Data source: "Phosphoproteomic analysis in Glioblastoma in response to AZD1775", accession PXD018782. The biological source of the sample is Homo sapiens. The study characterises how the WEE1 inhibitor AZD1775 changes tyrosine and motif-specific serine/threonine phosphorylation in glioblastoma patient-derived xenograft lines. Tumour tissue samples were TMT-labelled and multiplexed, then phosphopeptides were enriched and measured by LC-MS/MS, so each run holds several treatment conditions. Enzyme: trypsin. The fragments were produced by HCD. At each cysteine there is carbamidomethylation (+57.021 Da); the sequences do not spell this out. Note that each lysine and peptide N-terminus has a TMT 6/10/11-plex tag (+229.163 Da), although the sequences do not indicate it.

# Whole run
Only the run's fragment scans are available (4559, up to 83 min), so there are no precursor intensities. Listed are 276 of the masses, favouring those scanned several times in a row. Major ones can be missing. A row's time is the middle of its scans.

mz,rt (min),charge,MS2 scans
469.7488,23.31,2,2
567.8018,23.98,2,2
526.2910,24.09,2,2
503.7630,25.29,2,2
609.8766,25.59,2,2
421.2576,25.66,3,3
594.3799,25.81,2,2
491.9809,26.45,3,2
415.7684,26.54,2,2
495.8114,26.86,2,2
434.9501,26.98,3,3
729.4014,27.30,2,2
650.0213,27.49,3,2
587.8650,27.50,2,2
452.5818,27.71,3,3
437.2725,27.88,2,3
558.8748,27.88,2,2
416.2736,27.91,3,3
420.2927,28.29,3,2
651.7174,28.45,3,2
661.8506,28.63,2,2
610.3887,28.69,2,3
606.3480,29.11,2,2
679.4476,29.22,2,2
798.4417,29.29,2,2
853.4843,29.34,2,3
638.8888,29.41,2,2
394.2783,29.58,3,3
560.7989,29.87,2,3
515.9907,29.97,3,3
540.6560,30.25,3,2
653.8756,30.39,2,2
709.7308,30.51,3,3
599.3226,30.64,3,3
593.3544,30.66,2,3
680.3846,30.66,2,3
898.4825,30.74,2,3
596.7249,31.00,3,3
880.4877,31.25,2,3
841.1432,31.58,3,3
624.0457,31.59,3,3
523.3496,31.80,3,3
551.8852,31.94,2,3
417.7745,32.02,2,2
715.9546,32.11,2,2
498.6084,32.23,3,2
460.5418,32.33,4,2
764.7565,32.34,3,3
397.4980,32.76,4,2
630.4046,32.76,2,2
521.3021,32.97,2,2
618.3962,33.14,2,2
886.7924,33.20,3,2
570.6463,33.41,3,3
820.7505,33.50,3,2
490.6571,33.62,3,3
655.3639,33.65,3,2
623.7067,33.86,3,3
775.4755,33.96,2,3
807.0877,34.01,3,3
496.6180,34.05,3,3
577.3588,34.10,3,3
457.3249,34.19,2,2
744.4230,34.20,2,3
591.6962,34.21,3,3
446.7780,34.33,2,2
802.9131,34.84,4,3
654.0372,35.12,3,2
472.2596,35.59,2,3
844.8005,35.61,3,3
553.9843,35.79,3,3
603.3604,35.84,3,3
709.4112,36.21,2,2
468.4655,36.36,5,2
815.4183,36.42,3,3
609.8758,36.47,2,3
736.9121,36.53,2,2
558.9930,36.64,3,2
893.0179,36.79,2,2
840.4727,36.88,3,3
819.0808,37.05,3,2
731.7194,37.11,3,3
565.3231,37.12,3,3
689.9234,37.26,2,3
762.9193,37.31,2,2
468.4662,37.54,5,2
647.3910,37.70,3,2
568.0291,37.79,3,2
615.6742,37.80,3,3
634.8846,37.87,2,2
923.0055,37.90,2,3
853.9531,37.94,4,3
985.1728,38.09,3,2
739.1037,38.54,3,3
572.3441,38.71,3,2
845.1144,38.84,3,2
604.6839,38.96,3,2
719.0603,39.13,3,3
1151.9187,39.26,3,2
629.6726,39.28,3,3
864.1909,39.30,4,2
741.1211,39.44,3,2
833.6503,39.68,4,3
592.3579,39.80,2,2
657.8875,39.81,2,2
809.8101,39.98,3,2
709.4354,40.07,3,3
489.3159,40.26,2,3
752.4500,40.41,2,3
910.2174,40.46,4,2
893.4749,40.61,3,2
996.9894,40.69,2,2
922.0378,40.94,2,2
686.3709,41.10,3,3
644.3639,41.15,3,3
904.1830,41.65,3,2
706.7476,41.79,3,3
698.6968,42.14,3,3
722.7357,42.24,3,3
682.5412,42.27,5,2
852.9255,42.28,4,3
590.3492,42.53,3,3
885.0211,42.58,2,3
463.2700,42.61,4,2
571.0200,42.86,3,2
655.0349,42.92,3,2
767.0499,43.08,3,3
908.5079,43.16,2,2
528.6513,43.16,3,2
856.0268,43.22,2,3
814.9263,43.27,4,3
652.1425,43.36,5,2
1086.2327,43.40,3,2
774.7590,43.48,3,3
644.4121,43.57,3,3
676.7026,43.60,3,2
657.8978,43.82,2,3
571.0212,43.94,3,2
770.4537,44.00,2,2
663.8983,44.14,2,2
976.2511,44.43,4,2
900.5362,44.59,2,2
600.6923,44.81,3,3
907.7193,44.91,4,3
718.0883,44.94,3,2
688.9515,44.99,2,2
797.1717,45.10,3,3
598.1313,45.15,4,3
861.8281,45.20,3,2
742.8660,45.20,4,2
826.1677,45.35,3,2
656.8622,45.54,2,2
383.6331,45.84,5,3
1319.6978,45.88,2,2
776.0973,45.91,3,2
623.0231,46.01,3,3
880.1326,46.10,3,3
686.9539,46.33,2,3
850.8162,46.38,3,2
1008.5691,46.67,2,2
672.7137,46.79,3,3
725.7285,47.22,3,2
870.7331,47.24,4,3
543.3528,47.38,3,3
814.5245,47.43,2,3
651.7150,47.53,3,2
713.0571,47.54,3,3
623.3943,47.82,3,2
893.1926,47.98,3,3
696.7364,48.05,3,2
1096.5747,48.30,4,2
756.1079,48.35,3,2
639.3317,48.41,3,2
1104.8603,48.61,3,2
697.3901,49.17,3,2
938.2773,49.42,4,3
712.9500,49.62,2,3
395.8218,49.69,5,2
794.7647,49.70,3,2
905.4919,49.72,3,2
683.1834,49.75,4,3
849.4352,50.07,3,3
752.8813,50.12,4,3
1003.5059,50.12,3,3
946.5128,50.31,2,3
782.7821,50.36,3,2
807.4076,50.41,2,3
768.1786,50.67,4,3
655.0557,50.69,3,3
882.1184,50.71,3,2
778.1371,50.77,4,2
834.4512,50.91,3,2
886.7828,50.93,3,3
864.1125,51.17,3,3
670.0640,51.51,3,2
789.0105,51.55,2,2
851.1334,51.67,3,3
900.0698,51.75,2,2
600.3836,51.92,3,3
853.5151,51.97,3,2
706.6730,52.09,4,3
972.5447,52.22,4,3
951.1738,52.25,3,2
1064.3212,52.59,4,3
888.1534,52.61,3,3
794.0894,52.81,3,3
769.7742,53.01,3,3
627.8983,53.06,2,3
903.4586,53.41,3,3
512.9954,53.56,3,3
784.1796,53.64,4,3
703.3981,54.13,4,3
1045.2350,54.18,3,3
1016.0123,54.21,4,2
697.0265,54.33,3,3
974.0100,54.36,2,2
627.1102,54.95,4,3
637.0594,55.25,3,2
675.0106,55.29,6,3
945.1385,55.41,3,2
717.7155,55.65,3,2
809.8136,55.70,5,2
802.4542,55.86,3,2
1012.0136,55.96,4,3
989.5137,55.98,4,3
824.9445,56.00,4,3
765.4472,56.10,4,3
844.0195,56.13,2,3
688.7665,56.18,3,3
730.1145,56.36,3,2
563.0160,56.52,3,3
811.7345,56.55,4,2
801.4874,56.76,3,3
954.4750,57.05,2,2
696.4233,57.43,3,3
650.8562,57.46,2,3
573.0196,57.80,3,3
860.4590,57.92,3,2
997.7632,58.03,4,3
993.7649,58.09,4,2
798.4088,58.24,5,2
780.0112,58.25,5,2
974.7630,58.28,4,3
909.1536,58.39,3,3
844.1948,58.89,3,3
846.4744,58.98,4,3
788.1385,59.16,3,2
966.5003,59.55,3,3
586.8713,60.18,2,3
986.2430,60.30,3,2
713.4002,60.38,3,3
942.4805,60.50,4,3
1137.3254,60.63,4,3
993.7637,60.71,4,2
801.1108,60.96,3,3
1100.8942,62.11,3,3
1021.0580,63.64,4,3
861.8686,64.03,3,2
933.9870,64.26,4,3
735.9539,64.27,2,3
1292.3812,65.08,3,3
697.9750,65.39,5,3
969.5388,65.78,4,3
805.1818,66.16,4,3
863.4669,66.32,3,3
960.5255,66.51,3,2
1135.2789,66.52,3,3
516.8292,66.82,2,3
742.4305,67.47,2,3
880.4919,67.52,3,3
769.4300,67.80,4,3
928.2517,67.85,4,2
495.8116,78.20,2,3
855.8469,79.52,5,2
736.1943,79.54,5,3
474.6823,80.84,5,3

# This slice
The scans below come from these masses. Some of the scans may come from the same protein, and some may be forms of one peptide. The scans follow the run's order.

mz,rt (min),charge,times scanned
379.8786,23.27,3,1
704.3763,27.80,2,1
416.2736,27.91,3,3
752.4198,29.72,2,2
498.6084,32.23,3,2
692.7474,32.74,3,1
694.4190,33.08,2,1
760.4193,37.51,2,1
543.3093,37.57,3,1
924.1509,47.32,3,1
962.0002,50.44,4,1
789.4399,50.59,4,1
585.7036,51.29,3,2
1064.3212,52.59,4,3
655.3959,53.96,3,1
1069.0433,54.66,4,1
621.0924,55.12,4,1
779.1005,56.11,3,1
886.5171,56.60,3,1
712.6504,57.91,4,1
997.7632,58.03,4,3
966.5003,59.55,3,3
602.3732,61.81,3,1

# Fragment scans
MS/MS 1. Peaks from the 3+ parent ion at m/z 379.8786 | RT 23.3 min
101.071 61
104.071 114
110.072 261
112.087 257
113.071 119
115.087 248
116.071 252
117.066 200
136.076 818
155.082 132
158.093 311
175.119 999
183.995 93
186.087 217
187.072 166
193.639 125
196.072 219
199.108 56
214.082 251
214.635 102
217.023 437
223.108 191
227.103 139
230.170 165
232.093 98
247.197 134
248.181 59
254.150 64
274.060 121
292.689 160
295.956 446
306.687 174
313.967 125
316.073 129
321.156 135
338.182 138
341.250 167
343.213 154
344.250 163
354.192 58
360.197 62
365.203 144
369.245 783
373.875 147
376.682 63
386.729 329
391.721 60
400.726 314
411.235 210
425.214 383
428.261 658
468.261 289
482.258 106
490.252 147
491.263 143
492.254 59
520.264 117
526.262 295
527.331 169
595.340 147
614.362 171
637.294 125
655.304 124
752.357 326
Assignment: RPETSYR (confidence 99%)
From: Tenascin (TNC, P24821)
Fragment assignments:
112.087,Imm-R-NH3
136.076,Imm-Y
158.093,y1-NH3
175.119,y1
193.639,b1++
230.170,cleaved tag
306.687,b3++
321.156,y2-NH3
338.182,y2
373.875,p-H2O+++
376.682,y6++
391.721,b5-H2O++
400.726,b5++
425.214,y3
482.258,b6++
526.262,y4
595.340,b3-NH3
637.294,y5-H2O
655.304,y5
752.357,y6

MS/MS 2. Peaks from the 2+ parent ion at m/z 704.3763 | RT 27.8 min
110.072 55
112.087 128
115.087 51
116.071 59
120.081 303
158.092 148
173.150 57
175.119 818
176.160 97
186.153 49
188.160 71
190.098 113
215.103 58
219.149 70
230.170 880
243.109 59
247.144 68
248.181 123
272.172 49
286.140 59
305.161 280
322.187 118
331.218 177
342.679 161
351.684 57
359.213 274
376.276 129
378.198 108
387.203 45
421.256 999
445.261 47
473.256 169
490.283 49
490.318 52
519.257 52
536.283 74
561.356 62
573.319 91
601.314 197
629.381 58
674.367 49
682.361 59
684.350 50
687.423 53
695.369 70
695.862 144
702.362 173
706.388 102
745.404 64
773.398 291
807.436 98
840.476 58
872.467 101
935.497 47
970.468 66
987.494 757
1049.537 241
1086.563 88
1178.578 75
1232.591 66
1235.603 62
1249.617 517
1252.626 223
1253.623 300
Assignment: ENQTAVDVFR (confidence 99%)
From: GTP-binding protein Rheb (RHEB, Q15382)
Fragment assignments:
112.087,Imm-R-NH3
120.081,Imm-F
158.092,y1-NH3
175.119,y1
215.103,int. VD
219.149,int. VF-CO
230.170,cleaved tag
243.109,int. NQ
247.144,int. VF
286.140,int. AVD
305.161,y2-NH3
322.187,y2
331.218,a1
359.213,b1
421.256,y3
445.261,a2
473.256,b2
519.257,y4-NH3
536.283,y4
573.319,a3
601.314,b3
674.367,a4
684.350,b4-H2O
695.369,p-H2O++
695.862,p-NH3++
702.362,b4
706.388,y6
745.404,a5
773.398,b5
807.436,y7
872.467,b6
935.497,y8
970.468,b7-NH3
987.494,b7
1049.537,y9
1086.563,b8

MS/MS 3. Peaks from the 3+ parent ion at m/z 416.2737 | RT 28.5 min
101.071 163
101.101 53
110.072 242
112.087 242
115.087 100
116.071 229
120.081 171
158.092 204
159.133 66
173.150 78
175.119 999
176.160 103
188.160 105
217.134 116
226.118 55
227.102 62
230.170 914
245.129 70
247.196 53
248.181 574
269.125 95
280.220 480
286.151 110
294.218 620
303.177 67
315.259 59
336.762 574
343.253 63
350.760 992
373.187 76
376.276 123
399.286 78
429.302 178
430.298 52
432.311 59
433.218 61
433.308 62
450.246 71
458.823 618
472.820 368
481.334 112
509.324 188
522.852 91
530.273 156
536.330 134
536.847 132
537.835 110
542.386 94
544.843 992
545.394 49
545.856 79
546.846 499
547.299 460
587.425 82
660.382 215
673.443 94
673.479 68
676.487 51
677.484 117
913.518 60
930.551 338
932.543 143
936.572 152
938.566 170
Assignment: no confident match

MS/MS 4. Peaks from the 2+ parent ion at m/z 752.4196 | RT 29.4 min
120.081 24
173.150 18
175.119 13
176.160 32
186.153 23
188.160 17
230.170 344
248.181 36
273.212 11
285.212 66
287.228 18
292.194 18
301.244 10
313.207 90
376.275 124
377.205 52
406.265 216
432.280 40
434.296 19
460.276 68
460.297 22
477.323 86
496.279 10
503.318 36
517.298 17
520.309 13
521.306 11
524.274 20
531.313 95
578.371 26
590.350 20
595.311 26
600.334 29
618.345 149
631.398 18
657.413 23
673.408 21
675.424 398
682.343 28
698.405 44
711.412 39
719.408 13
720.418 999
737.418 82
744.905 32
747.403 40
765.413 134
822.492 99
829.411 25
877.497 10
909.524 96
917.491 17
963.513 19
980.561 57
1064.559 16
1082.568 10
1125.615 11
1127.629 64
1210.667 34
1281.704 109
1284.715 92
Assignment: M[+15.9949]FASWLFK (confidence 90%)
From: Ral GTPase-activating protein subunit alpha-2 (RALGAPA2, Q2PPJ7)
Fragment assignments:
120.081,Imm-F
230.170,cleaved tag
376.275,y1
377.205,b1
460.276,b2-CH4SO
496.279,a2
524.274,b2
531.313,b3-CH4SO
595.311,b3
618.345,b4-CH4SO
682.343,b4

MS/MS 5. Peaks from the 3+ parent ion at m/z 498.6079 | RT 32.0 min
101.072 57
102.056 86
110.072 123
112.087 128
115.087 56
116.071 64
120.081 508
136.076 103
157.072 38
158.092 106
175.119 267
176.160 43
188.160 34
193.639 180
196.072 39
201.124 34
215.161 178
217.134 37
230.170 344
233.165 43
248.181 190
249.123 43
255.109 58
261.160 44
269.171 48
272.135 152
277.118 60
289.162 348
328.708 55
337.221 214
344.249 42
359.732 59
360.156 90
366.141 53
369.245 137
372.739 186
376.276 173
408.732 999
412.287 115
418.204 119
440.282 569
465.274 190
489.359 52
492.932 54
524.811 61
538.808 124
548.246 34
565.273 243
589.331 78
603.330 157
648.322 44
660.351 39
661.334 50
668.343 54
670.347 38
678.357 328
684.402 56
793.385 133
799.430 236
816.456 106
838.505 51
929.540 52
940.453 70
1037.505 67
Assignment: RAPFDLFENR (confidence 99%)
From: Heat shock protein HSP 90-alpha (HSP90AA1, P07900)
Fragment assignments:
102.056,Imm-E
112.087,Imm-R-NH3
120.081,Imm-F
158.092,y1-NH3
175.119,y1
193.639,b1++
230.170,cleaved tag
233.165,int. LF-CO
249.123,int. FE-CO
261.160,int. LF
269.171,b3-NH3++
272.135,y2-NH3
277.118,int. FE
289.162,y2
360.156,int. PFD
408.732,b5++
418.204,y3
440.282,b2-NH3
465.274,b6++
492.932,p-NH3+++
538.808,b7++
548.246,y4-NH3
565.273,y4
603.330,b8++
660.351,b9++
661.334,y5-NH3
678.357,y5
684.402,b4-NH3
793.385,y6
799.430,b5-NH3
816.456,b5
929.540,b6
940.453,y7
1037.505,y8

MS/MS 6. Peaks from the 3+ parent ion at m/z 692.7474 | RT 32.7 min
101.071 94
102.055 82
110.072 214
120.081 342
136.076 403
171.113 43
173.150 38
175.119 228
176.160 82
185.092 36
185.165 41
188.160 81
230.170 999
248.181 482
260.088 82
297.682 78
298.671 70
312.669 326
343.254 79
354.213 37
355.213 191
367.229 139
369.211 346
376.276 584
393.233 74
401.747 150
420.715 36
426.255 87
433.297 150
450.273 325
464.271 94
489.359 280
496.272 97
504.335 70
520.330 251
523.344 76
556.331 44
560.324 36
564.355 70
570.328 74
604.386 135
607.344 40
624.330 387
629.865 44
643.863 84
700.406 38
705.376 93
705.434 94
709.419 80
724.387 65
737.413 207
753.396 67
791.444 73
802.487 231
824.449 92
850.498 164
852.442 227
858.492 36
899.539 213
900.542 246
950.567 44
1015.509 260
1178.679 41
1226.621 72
Assignment: HEQILVLDPPTDLK (confidence 99%)
From: Vesicle-associated membrane protein-associated protein A (VAPA, Q9P0L0)
Fragment assignments:
101.071,Imm-Q
102.055,Imm-E
110.072,Imm-H
230.170,cleaved tag
312.669,b3++
367.229,b1
369.211,b4++
376.276,y1
393.233,y5-NH3++
401.747,y5++
450.273,y6++
489.359,y2
496.272,b2
604.386,y3
624.330,b3
705.434,y4
709.419,a4
737.413,b4
802.487,y5
850.498,b5
899.539,y6

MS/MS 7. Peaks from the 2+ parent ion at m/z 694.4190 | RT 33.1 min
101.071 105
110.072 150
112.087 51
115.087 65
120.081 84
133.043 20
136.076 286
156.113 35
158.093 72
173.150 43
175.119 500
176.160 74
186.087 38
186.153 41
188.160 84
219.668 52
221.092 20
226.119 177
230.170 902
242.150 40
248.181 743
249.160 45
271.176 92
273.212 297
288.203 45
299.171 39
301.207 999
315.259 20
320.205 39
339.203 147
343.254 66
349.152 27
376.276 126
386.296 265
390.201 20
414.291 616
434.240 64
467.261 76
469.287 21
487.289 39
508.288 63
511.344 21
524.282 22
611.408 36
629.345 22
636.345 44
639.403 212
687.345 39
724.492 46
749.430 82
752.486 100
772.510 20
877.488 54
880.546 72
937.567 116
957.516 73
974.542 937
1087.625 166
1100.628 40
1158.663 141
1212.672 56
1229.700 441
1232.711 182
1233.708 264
Assignment: AIPQLQGYLR (confidence 99%)
From: Large ribosomal subunit protein eL6 (RPL6, Q02878)
Fragment assignments:
101.071,Imm-Q
112.087,Imm-R-NH3
136.076,Imm-Y
158.093,y1-NH3
175.119,y1
186.087,int. QG
221.092,int. GY
226.119,int. PQ
230.170,cleaved tag
242.150,int. QL
271.176,y2-NH3
273.212,a1
288.203,y2
299.171,int. LQG
301.207,b1
339.203,int. IPQ
349.152,int. QGY
386.296,a2
414.291,b2
434.240,y3-NH3
467.261,int. PQLQ
508.288,y4
511.344,b3
524.282,int. PQLQG
611.408,a4
636.345,y5
639.403,b4
687.345,int. PQLQGY
724.492,a5
749.430,y6
752.486,b5
877.488,y7
880.546,b6
937.567,b7
957.516,y8-NH3
974.542,y8
1087.625,y9
1100.628,b8

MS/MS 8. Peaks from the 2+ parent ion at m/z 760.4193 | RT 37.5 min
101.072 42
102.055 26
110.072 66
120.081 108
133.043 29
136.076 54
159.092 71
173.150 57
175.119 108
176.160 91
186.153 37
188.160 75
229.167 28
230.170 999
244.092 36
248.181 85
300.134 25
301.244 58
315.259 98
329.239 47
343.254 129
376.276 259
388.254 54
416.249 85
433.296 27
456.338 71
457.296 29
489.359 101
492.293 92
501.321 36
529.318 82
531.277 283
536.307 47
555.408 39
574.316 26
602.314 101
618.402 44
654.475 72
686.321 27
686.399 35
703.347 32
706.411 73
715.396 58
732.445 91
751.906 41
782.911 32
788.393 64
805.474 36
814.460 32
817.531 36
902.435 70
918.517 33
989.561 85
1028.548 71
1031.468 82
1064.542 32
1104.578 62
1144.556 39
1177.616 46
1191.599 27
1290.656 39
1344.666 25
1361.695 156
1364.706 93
Assignment: no peptide assigned

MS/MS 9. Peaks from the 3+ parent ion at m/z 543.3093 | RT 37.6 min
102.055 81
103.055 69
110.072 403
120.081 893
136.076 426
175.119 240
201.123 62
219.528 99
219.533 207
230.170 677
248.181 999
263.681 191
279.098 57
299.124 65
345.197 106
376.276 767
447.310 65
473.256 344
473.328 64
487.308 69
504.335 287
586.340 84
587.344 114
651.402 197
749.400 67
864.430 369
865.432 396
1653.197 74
Assignment: DQIYDIFQK (confidence 99%)
From: Eukaryotic initiation factor 4A-I (EIF4A1, P60842)
Fragment assignments:
120.081,Imm-F
136.076,Imm-Y
230.170,cleaved tag
279.098,int. YD
345.197,b1
376.276,y1
473.256,b2
487.308,y2-NH3
504.335,y2
586.340,b3
651.402,y3
749.400,b4
864.430,b5
865.432,b5 isotope

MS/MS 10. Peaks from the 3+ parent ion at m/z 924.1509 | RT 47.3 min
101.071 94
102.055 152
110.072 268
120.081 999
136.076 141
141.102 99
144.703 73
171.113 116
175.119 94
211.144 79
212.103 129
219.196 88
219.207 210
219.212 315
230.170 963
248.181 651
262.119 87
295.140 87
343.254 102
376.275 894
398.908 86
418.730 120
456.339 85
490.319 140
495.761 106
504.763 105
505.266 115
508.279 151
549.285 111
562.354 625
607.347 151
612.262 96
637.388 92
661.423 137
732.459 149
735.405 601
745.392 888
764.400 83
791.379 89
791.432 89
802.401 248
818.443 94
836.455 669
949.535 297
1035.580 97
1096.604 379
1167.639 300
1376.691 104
Assignment: FMVQTIFAPPNTSDMEAVWK (confidence 99%)
From: Vesicle-associated membrane protein-associated protein A (VAPA, Q9P0L0)
Fragment assignments:
101.071,Imm-Q
102.055,Imm-E
120.081,Imm-F
171.113,int. AV
212.103,int. PN
230.170,cleaved tag
376.275,y1
508.279,b2
562.354,y2
607.347,b3
612.262,int. PPNTSD
661.423,y3
732.459,y4
735.405,b4
802.401,y12++
818.443,b5-H2O
836.455,b5
949.535,b6
1096.604,b7
1167.639,b8
Likely interfering peptide: VEGTEPTTAFNLFVGNLNFNK, 3+, precursor 924.17. Ions: y2 490.319, y3 637.388, b5 745.392, y7 1035.580, b11 1376.691

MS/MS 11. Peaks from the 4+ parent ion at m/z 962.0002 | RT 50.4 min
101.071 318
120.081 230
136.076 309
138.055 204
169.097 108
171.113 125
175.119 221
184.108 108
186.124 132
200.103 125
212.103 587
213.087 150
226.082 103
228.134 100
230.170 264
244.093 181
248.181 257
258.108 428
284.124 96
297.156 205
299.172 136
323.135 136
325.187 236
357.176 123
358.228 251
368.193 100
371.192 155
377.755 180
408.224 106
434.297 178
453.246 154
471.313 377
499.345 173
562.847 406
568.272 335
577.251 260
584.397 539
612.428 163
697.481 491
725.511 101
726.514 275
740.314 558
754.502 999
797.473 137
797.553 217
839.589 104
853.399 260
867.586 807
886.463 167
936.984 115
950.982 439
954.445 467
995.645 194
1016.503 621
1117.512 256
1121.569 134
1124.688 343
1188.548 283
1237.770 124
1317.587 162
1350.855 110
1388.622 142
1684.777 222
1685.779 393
Assignment: QILLGIQELLNEPNIQDPAQAEAYTIYCQNR (confidence 99%)
From: SUMO-conjugating enzyme UBC9 (UBE2I, P63279)
Fragment assignments:
101.071,Imm-Q
136.076,Imm-Y
169.097,int. PA
171.113,int. LG
175.119,y1
184.108,int. PN-CO
200.103,int. AQ
212.103,int. PN
213.087,int. DP
226.082,int. NE-H2O
228.134,int. LN
230.170,cleaved tag
244.093,int. NE
258.108,int. QE
284.124,int. DPA
297.156,int. PAQ
299.172,int. GIQ
325.187,int. PNI
357.176,int. LNE
358.228,b1
368.193,int. PAQA
371.192,int. IQE
453.246,int. PNIQ
471.313,b2
568.272,int. PNIQD
577.251,y4
584.397,b3
697.481,b4
740.314,y5
754.502,b5
839.589,a6
853.399,y6
867.586,b6
954.445,y7
995.645,b7
1117.512,y8
1124.688,b8
1188.548,y9
1237.770,b9
1317.587,y10
1350.855,b10
1388.622,y11
1684.777,y14
1685.779,y14 isotope

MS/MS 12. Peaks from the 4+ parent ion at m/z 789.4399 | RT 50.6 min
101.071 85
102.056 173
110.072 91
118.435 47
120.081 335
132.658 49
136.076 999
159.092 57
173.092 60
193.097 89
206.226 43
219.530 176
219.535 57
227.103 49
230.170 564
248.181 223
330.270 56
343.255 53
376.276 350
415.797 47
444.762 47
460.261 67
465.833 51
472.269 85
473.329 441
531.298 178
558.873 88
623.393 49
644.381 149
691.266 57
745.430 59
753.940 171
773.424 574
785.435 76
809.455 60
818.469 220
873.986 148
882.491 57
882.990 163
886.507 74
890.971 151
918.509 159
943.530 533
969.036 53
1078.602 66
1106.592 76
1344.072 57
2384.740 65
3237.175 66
Assignment: ETAIELGYLTAEQFDEWVKPK (confidence 99%)
From: Fumarate hydratase, mitochondrial (FH, P07954)
Fragment assignments:
101.071,Imm-Q
102.056,Imm-E
120.081,Imm-F
136.076,Imm-Y
159.092,Imm-W
173.092,int. TA
230.170,cleaved tag
376.276,y1
415.797,y3++
460.261,b2
473.329,y2
531.298,b3
644.381,b4
745.430,y8-NH3++
753.940,y8++
773.424,b5
809.455,y9-NH3++
882.491,y10++
886.507,b6
943.530,b7
1078.602,a8
1106.592,b8

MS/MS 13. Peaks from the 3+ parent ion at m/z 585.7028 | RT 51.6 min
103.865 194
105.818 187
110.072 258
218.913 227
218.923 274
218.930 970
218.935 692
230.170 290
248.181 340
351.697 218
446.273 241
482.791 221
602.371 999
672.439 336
Assignment: ASITPGTILIILTGR (confidence 60%)
From: Large ribosomal subunit protein eL6 (RPL6, Q02878), if the peptide is right
Fragment assignments:
230.170,cleaved tag
446.273,y4
602.371,b4
672.439,y6

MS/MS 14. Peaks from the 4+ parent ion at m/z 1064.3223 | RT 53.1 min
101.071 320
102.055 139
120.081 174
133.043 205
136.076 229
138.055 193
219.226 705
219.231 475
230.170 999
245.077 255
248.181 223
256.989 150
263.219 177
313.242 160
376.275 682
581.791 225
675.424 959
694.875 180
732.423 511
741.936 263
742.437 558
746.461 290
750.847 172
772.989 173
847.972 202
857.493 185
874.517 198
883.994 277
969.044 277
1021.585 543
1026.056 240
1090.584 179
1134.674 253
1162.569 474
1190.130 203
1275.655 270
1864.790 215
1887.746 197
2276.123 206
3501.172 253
Assignment: MLVVLLQANRDPDAGIDEAQVEQDAQALFQAGELK (confidence 90%)
From: Annexin A5 (ANXA5, P08758)
Fragment assignments:
101.071,Imm-Q
102.055,Imm-E
120.081,Imm-F
230.170,cleaved tag
376.275,y1
675.424,y4
741.936,b11++
746.461,y5
847.972,b13++
857.493,y6-NH3
874.517,y6
1021.585,y7
1026.056,b17++
1090.584,b18++
1134.674,y8
1190.130,b20++

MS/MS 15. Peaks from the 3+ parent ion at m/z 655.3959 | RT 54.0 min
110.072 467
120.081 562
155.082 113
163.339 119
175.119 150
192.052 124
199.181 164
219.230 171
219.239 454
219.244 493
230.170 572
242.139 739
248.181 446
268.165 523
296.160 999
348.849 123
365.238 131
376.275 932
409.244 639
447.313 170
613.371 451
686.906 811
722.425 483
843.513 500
Assignment: no reliable match

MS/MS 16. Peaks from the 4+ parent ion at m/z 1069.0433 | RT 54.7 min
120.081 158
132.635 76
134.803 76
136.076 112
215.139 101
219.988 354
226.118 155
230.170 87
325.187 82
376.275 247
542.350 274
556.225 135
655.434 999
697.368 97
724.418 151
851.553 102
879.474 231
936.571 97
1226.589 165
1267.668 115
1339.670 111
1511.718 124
Assignment: QALIPVDEDGLEPQVCVIELGGTVGDIESMPFIEAFR (confidence 60%)
From: CTP synthase 1 (CTPS1, P17812), if the peptide is right
Fragment assignments:
120.081,Imm-F
226.118,int. PQ
230.170,cleaved tag
325.187,int. PQV
542.350,b3
556.225,int. PVDED
655.434,b4
697.368,int. PQVCVI
851.553,b6
879.474,y7
1226.589,y10
1267.668,b10
1339.670,y11
1511.718,y13

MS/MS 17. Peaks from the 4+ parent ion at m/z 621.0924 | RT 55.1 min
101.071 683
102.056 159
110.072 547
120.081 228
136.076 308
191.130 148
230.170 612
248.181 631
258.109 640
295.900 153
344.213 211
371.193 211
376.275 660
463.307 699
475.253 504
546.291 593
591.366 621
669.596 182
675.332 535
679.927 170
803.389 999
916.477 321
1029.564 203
Assignment: NMAEQIIQEIYSQIQSK (confidence 99%)
From: Transketolase (TKT, P29401)
Fragment assignments:
101.071,Imm-Q
102.056,Imm-E
136.076,Imm-Y
230.170,cleaved tag
258.109,int. EQ
344.213,b1
371.193,int. EQI
376.275,y1
463.307,y2
475.253,b2
546.291,b3
591.366,y3
675.332,b4
803.389,b5
916.477,b6
1029.564,b7

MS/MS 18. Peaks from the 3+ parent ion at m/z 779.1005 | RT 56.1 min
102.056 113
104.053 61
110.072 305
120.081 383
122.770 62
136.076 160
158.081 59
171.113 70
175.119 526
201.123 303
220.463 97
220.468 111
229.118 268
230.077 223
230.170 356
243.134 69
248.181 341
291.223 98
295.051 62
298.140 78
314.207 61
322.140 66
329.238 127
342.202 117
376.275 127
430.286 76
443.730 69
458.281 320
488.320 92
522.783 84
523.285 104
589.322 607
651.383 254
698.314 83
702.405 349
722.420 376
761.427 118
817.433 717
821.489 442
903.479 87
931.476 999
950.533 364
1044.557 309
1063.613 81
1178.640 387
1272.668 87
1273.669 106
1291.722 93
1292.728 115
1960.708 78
Assignment: VEMLDNLLDIEVAYSLLR (confidence 99%)
From: Poly [ADP-ribose] polymerase 1 (PARP1, P09874)
Fragment assignments:
102.056,Imm-E
104.053,Imm-M
136.076,Imm-Y
171.113,int. VA
175.119,y1
201.123,int. SL
229.118,int. LD
230.077,int. DN
230.170,cleaved tag
243.134,int. IE
314.207,int. SLL
322.140,int. AYS
329.238,b1
342.202,int. LLD
430.286,a2
458.281,b2
488.320,y4
589.322,b3
651.383,y5
702.405,b4
722.420,y6
817.433,b5
821.489,y7
903.479,a6
931.476,b6
950.533,y8
1044.557,b7
1063.613,y9
1178.640,y10
1272.668,b9
1273.669,b9 isotope
1291.722,y11
1292.728,y11 isotope

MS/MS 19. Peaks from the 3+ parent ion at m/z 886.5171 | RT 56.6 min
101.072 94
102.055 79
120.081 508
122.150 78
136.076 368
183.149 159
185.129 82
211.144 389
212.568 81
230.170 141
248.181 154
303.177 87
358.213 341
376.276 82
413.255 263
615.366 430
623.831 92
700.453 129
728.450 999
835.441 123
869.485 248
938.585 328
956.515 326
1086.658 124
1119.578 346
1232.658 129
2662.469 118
Assignment: GLNTIPLFVQLLYSPIENIQR (confidence 90%)
From: Catenin beta-1 (CTNNB1, P35222)
Fragment assignments:
101.072,Imm-Q
102.055,Imm-E
120.081,Imm-F
136.076,Imm-Y
183.149,int. IP-CO
211.144,int. IP
230.170,cleaved tag
303.177,y2
358.213,int. PLF
615.366,b4
700.453,a5
728.450,b5
869.485,y7
938.585,b7
956.515,y8
1119.578,y9
1232.658,y10

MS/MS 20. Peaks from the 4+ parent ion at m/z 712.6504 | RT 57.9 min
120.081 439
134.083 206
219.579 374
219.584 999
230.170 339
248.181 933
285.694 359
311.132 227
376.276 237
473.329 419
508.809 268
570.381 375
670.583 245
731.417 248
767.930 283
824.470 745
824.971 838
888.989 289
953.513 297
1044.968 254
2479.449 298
Assignment: TDVNKIEEFLEEVLCPPK (confidence 90%)
From: Chloride intracellular channel protein 4 (CLIC4, Q9Y696)
Fragment assignments:
120.081,Imm-F
230.170,cleaved tag
285.694,y3++
376.276,y1
473.329,y2
508.809,b5++
570.381,y3
767.930,b9++
824.470,b10++
824.971,b10++ isotope
888.989,b11++
953.513,b12++

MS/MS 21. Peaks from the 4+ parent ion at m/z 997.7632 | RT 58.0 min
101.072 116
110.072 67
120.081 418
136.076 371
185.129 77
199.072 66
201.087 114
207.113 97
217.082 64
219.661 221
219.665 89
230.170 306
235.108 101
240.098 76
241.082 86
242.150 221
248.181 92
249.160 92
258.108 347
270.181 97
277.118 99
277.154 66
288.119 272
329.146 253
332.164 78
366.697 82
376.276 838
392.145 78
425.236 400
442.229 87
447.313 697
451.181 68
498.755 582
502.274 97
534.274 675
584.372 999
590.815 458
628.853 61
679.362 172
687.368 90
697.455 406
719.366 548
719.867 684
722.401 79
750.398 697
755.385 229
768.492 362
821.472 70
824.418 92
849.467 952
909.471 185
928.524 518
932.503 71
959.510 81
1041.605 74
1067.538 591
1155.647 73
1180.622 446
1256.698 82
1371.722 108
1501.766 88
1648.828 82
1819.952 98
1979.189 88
Assignment: FQSSAVM[+15.9949]ALQEASEAYLVGLFEDTNLCAIHAK (confidence 99%)
From: Histone H3.2 (H3C15, Q71DI3)
Fragment assignments:
101.072,Imm-Q
110.072,Imm-H
120.081,Imm-F
136.076,Imm-Y
185.129,int. AL
199.072,int. SE-H2O
201.087,int. EA
207.113,int. AY-CO
217.082,int. SE
230.170,cleaved tag
235.108,int. AY
240.098,int. QE-H2O
242.150,int. LQ
249.160,int. YL-CO
258.108,int. QE
270.181,int. LVG
277.118,int. FE
277.154,int. YL
288.119,int. EAS
329.146,int. QEA
332.164,int. M[+15.9949]AL
376.276,y1
392.145,int. FED
442.229,int. ALQE
447.313,y2
451.181,int. SEAY
584.372,y3
628.853,y9++
679.362,b4
697.455,y4
722.401,a5
750.398,b5
768.492,y5
821.472,a6
824.418,y12++
849.467,b6
909.471,y14++
928.524,y6
932.503,b7-CH4SO
1041.605,y7
1067.538,b8
1155.647,y8
1180.622,b9
1256.698,y9
1371.722,y10

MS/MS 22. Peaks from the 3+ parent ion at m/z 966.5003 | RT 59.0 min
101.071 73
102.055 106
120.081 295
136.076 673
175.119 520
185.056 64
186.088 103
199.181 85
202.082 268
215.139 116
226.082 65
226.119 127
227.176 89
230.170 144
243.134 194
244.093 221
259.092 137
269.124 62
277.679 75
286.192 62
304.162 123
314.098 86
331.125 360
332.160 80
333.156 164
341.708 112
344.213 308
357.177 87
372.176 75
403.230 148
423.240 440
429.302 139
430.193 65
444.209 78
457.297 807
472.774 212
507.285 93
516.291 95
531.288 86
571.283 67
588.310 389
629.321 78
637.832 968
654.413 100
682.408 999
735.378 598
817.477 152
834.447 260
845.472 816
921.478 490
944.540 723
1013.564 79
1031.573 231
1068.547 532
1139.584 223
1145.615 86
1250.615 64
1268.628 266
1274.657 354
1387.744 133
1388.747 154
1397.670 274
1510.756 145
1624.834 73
Assignment: NLPQYVSNELLEEAFSVFGQVER (confidence 99%)
From: Non-POU domain-containing octamer-binding protein (NONO, Q15233)
Fragment assignments:
101.071,Imm-Q
102.055,Imm-E
120.081,Imm-F
136.076,Imm-Y
175.119,y1
186.088,int. GQ
199.181,int. LL-CO
202.082,int. SN
215.139,int. EL-CO
226.082,int. NE-H2O
226.119,int. PQ
227.176,int. LL
230.170,cleaved tag
243.134,int. EL
244.093,int. NE
259.092,int. EE
304.162,y2
331.125,int. SNE
333.156,int. FGQ
344.213,b1
357.177,int. NEL
372.176,int. LEE
403.230,y3
429.302,a2
430.193,int. VSNE
444.209,int. SNEL
457.297,b2
531.288,y4
571.283,y5-NH3
588.310,y5
654.413,a4
682.408,b4
735.378,y6
817.477,a5
834.447,y7
845.472,b5
921.478,y8
944.540,b6
1013.564,b7-H2O
1031.573,b7
1068.547,y9
1139.584,y10
1145.615,b8
1250.615,y11-H2O
1268.628,y11
1274.657,b9
1387.744,b10
1388.747,b10 isotope
1397.670,y12
1510.756,y13

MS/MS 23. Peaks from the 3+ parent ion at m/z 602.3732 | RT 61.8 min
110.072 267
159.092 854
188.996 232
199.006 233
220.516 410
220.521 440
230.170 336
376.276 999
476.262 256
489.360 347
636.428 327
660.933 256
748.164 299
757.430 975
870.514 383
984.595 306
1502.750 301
Assignment: GVLEELLWFIK (confidence 99%)
From: Thymidylate synthase (TYMS, P04818)
Fragment assignments:
159.092,Imm-W
230.170,cleaved tag
376.276,y1
489.360,y2
636.428,y3
757.430,b5
870.514,b6

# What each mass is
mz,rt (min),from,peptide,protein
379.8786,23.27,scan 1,RPETSYR,TNC
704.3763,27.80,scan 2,ENQTAVDVFR,RHEB
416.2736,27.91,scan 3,unlabelled,-
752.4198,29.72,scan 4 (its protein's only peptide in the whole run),M[+15.9949]FASWLFK,RALGAPA2 (rests on one peptide)
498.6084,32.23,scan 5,RAPFDLFENR,HSP90AA1
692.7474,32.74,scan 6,HEQILVLDPPTDLK,VAPA
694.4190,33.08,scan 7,AIPQLQGYLR,RPL6
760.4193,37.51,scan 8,unlabelled,-
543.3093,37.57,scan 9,DQIYDIFQK,EIF4A1
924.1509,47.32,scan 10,FMVQTIFAPPNTSDMEAVWK,VAPA
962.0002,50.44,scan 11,QILLGIQELLNEPNIQDPAQAEAYTIYCQNR,UBE2I
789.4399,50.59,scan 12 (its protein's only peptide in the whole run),ETAIELGYLTAEQFDEWVKPK,FH (rests on one peptide)
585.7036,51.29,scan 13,ASITPGTILIILTGR (uncertain),"RPL6, if the peptide is right"
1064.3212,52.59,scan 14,MLVVLLQANRDPDAGIDEAQVEQDAQALFQAGELK,ANXA5
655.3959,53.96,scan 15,unlabelled,-
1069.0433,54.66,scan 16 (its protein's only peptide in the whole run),QALIPVDEDGLEPQVCVIELGGTVGDIESMPFIEAFR (uncertain),"CTPS1, if the peptide is right (rests on one peptide)"
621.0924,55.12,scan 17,NMAEQIIQEIYSQIQSK,TKT
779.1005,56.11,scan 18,VEMLDNLLDIEVAYSLLR,PARP1
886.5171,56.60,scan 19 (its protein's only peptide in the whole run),GLNTIPLFVQLLYSPIENIQR,CTNNB1 (rests on one peptide)
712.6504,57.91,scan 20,TDVNKIEEFLEEVLCPPK,CLIC4
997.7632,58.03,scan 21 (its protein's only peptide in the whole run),FQSSAVM[+15.9949]ALQEASEAYLVGLFEDTNLCAIHAK,H3C15 (rests on one peptide)
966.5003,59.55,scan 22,NLPQYVSNELLEEAFSVFGQVER,NONO
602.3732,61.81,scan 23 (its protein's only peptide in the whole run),GVLEELLWFIK,TYMS (rests on one peptide)

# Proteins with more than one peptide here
- Scans 6 and 10: 2 peptides of Vesicle-associated membrane protein-associated protein A (VAPA, Q9P0L0). These scans cover residues 11-24 and 95-114 of its 249 residues.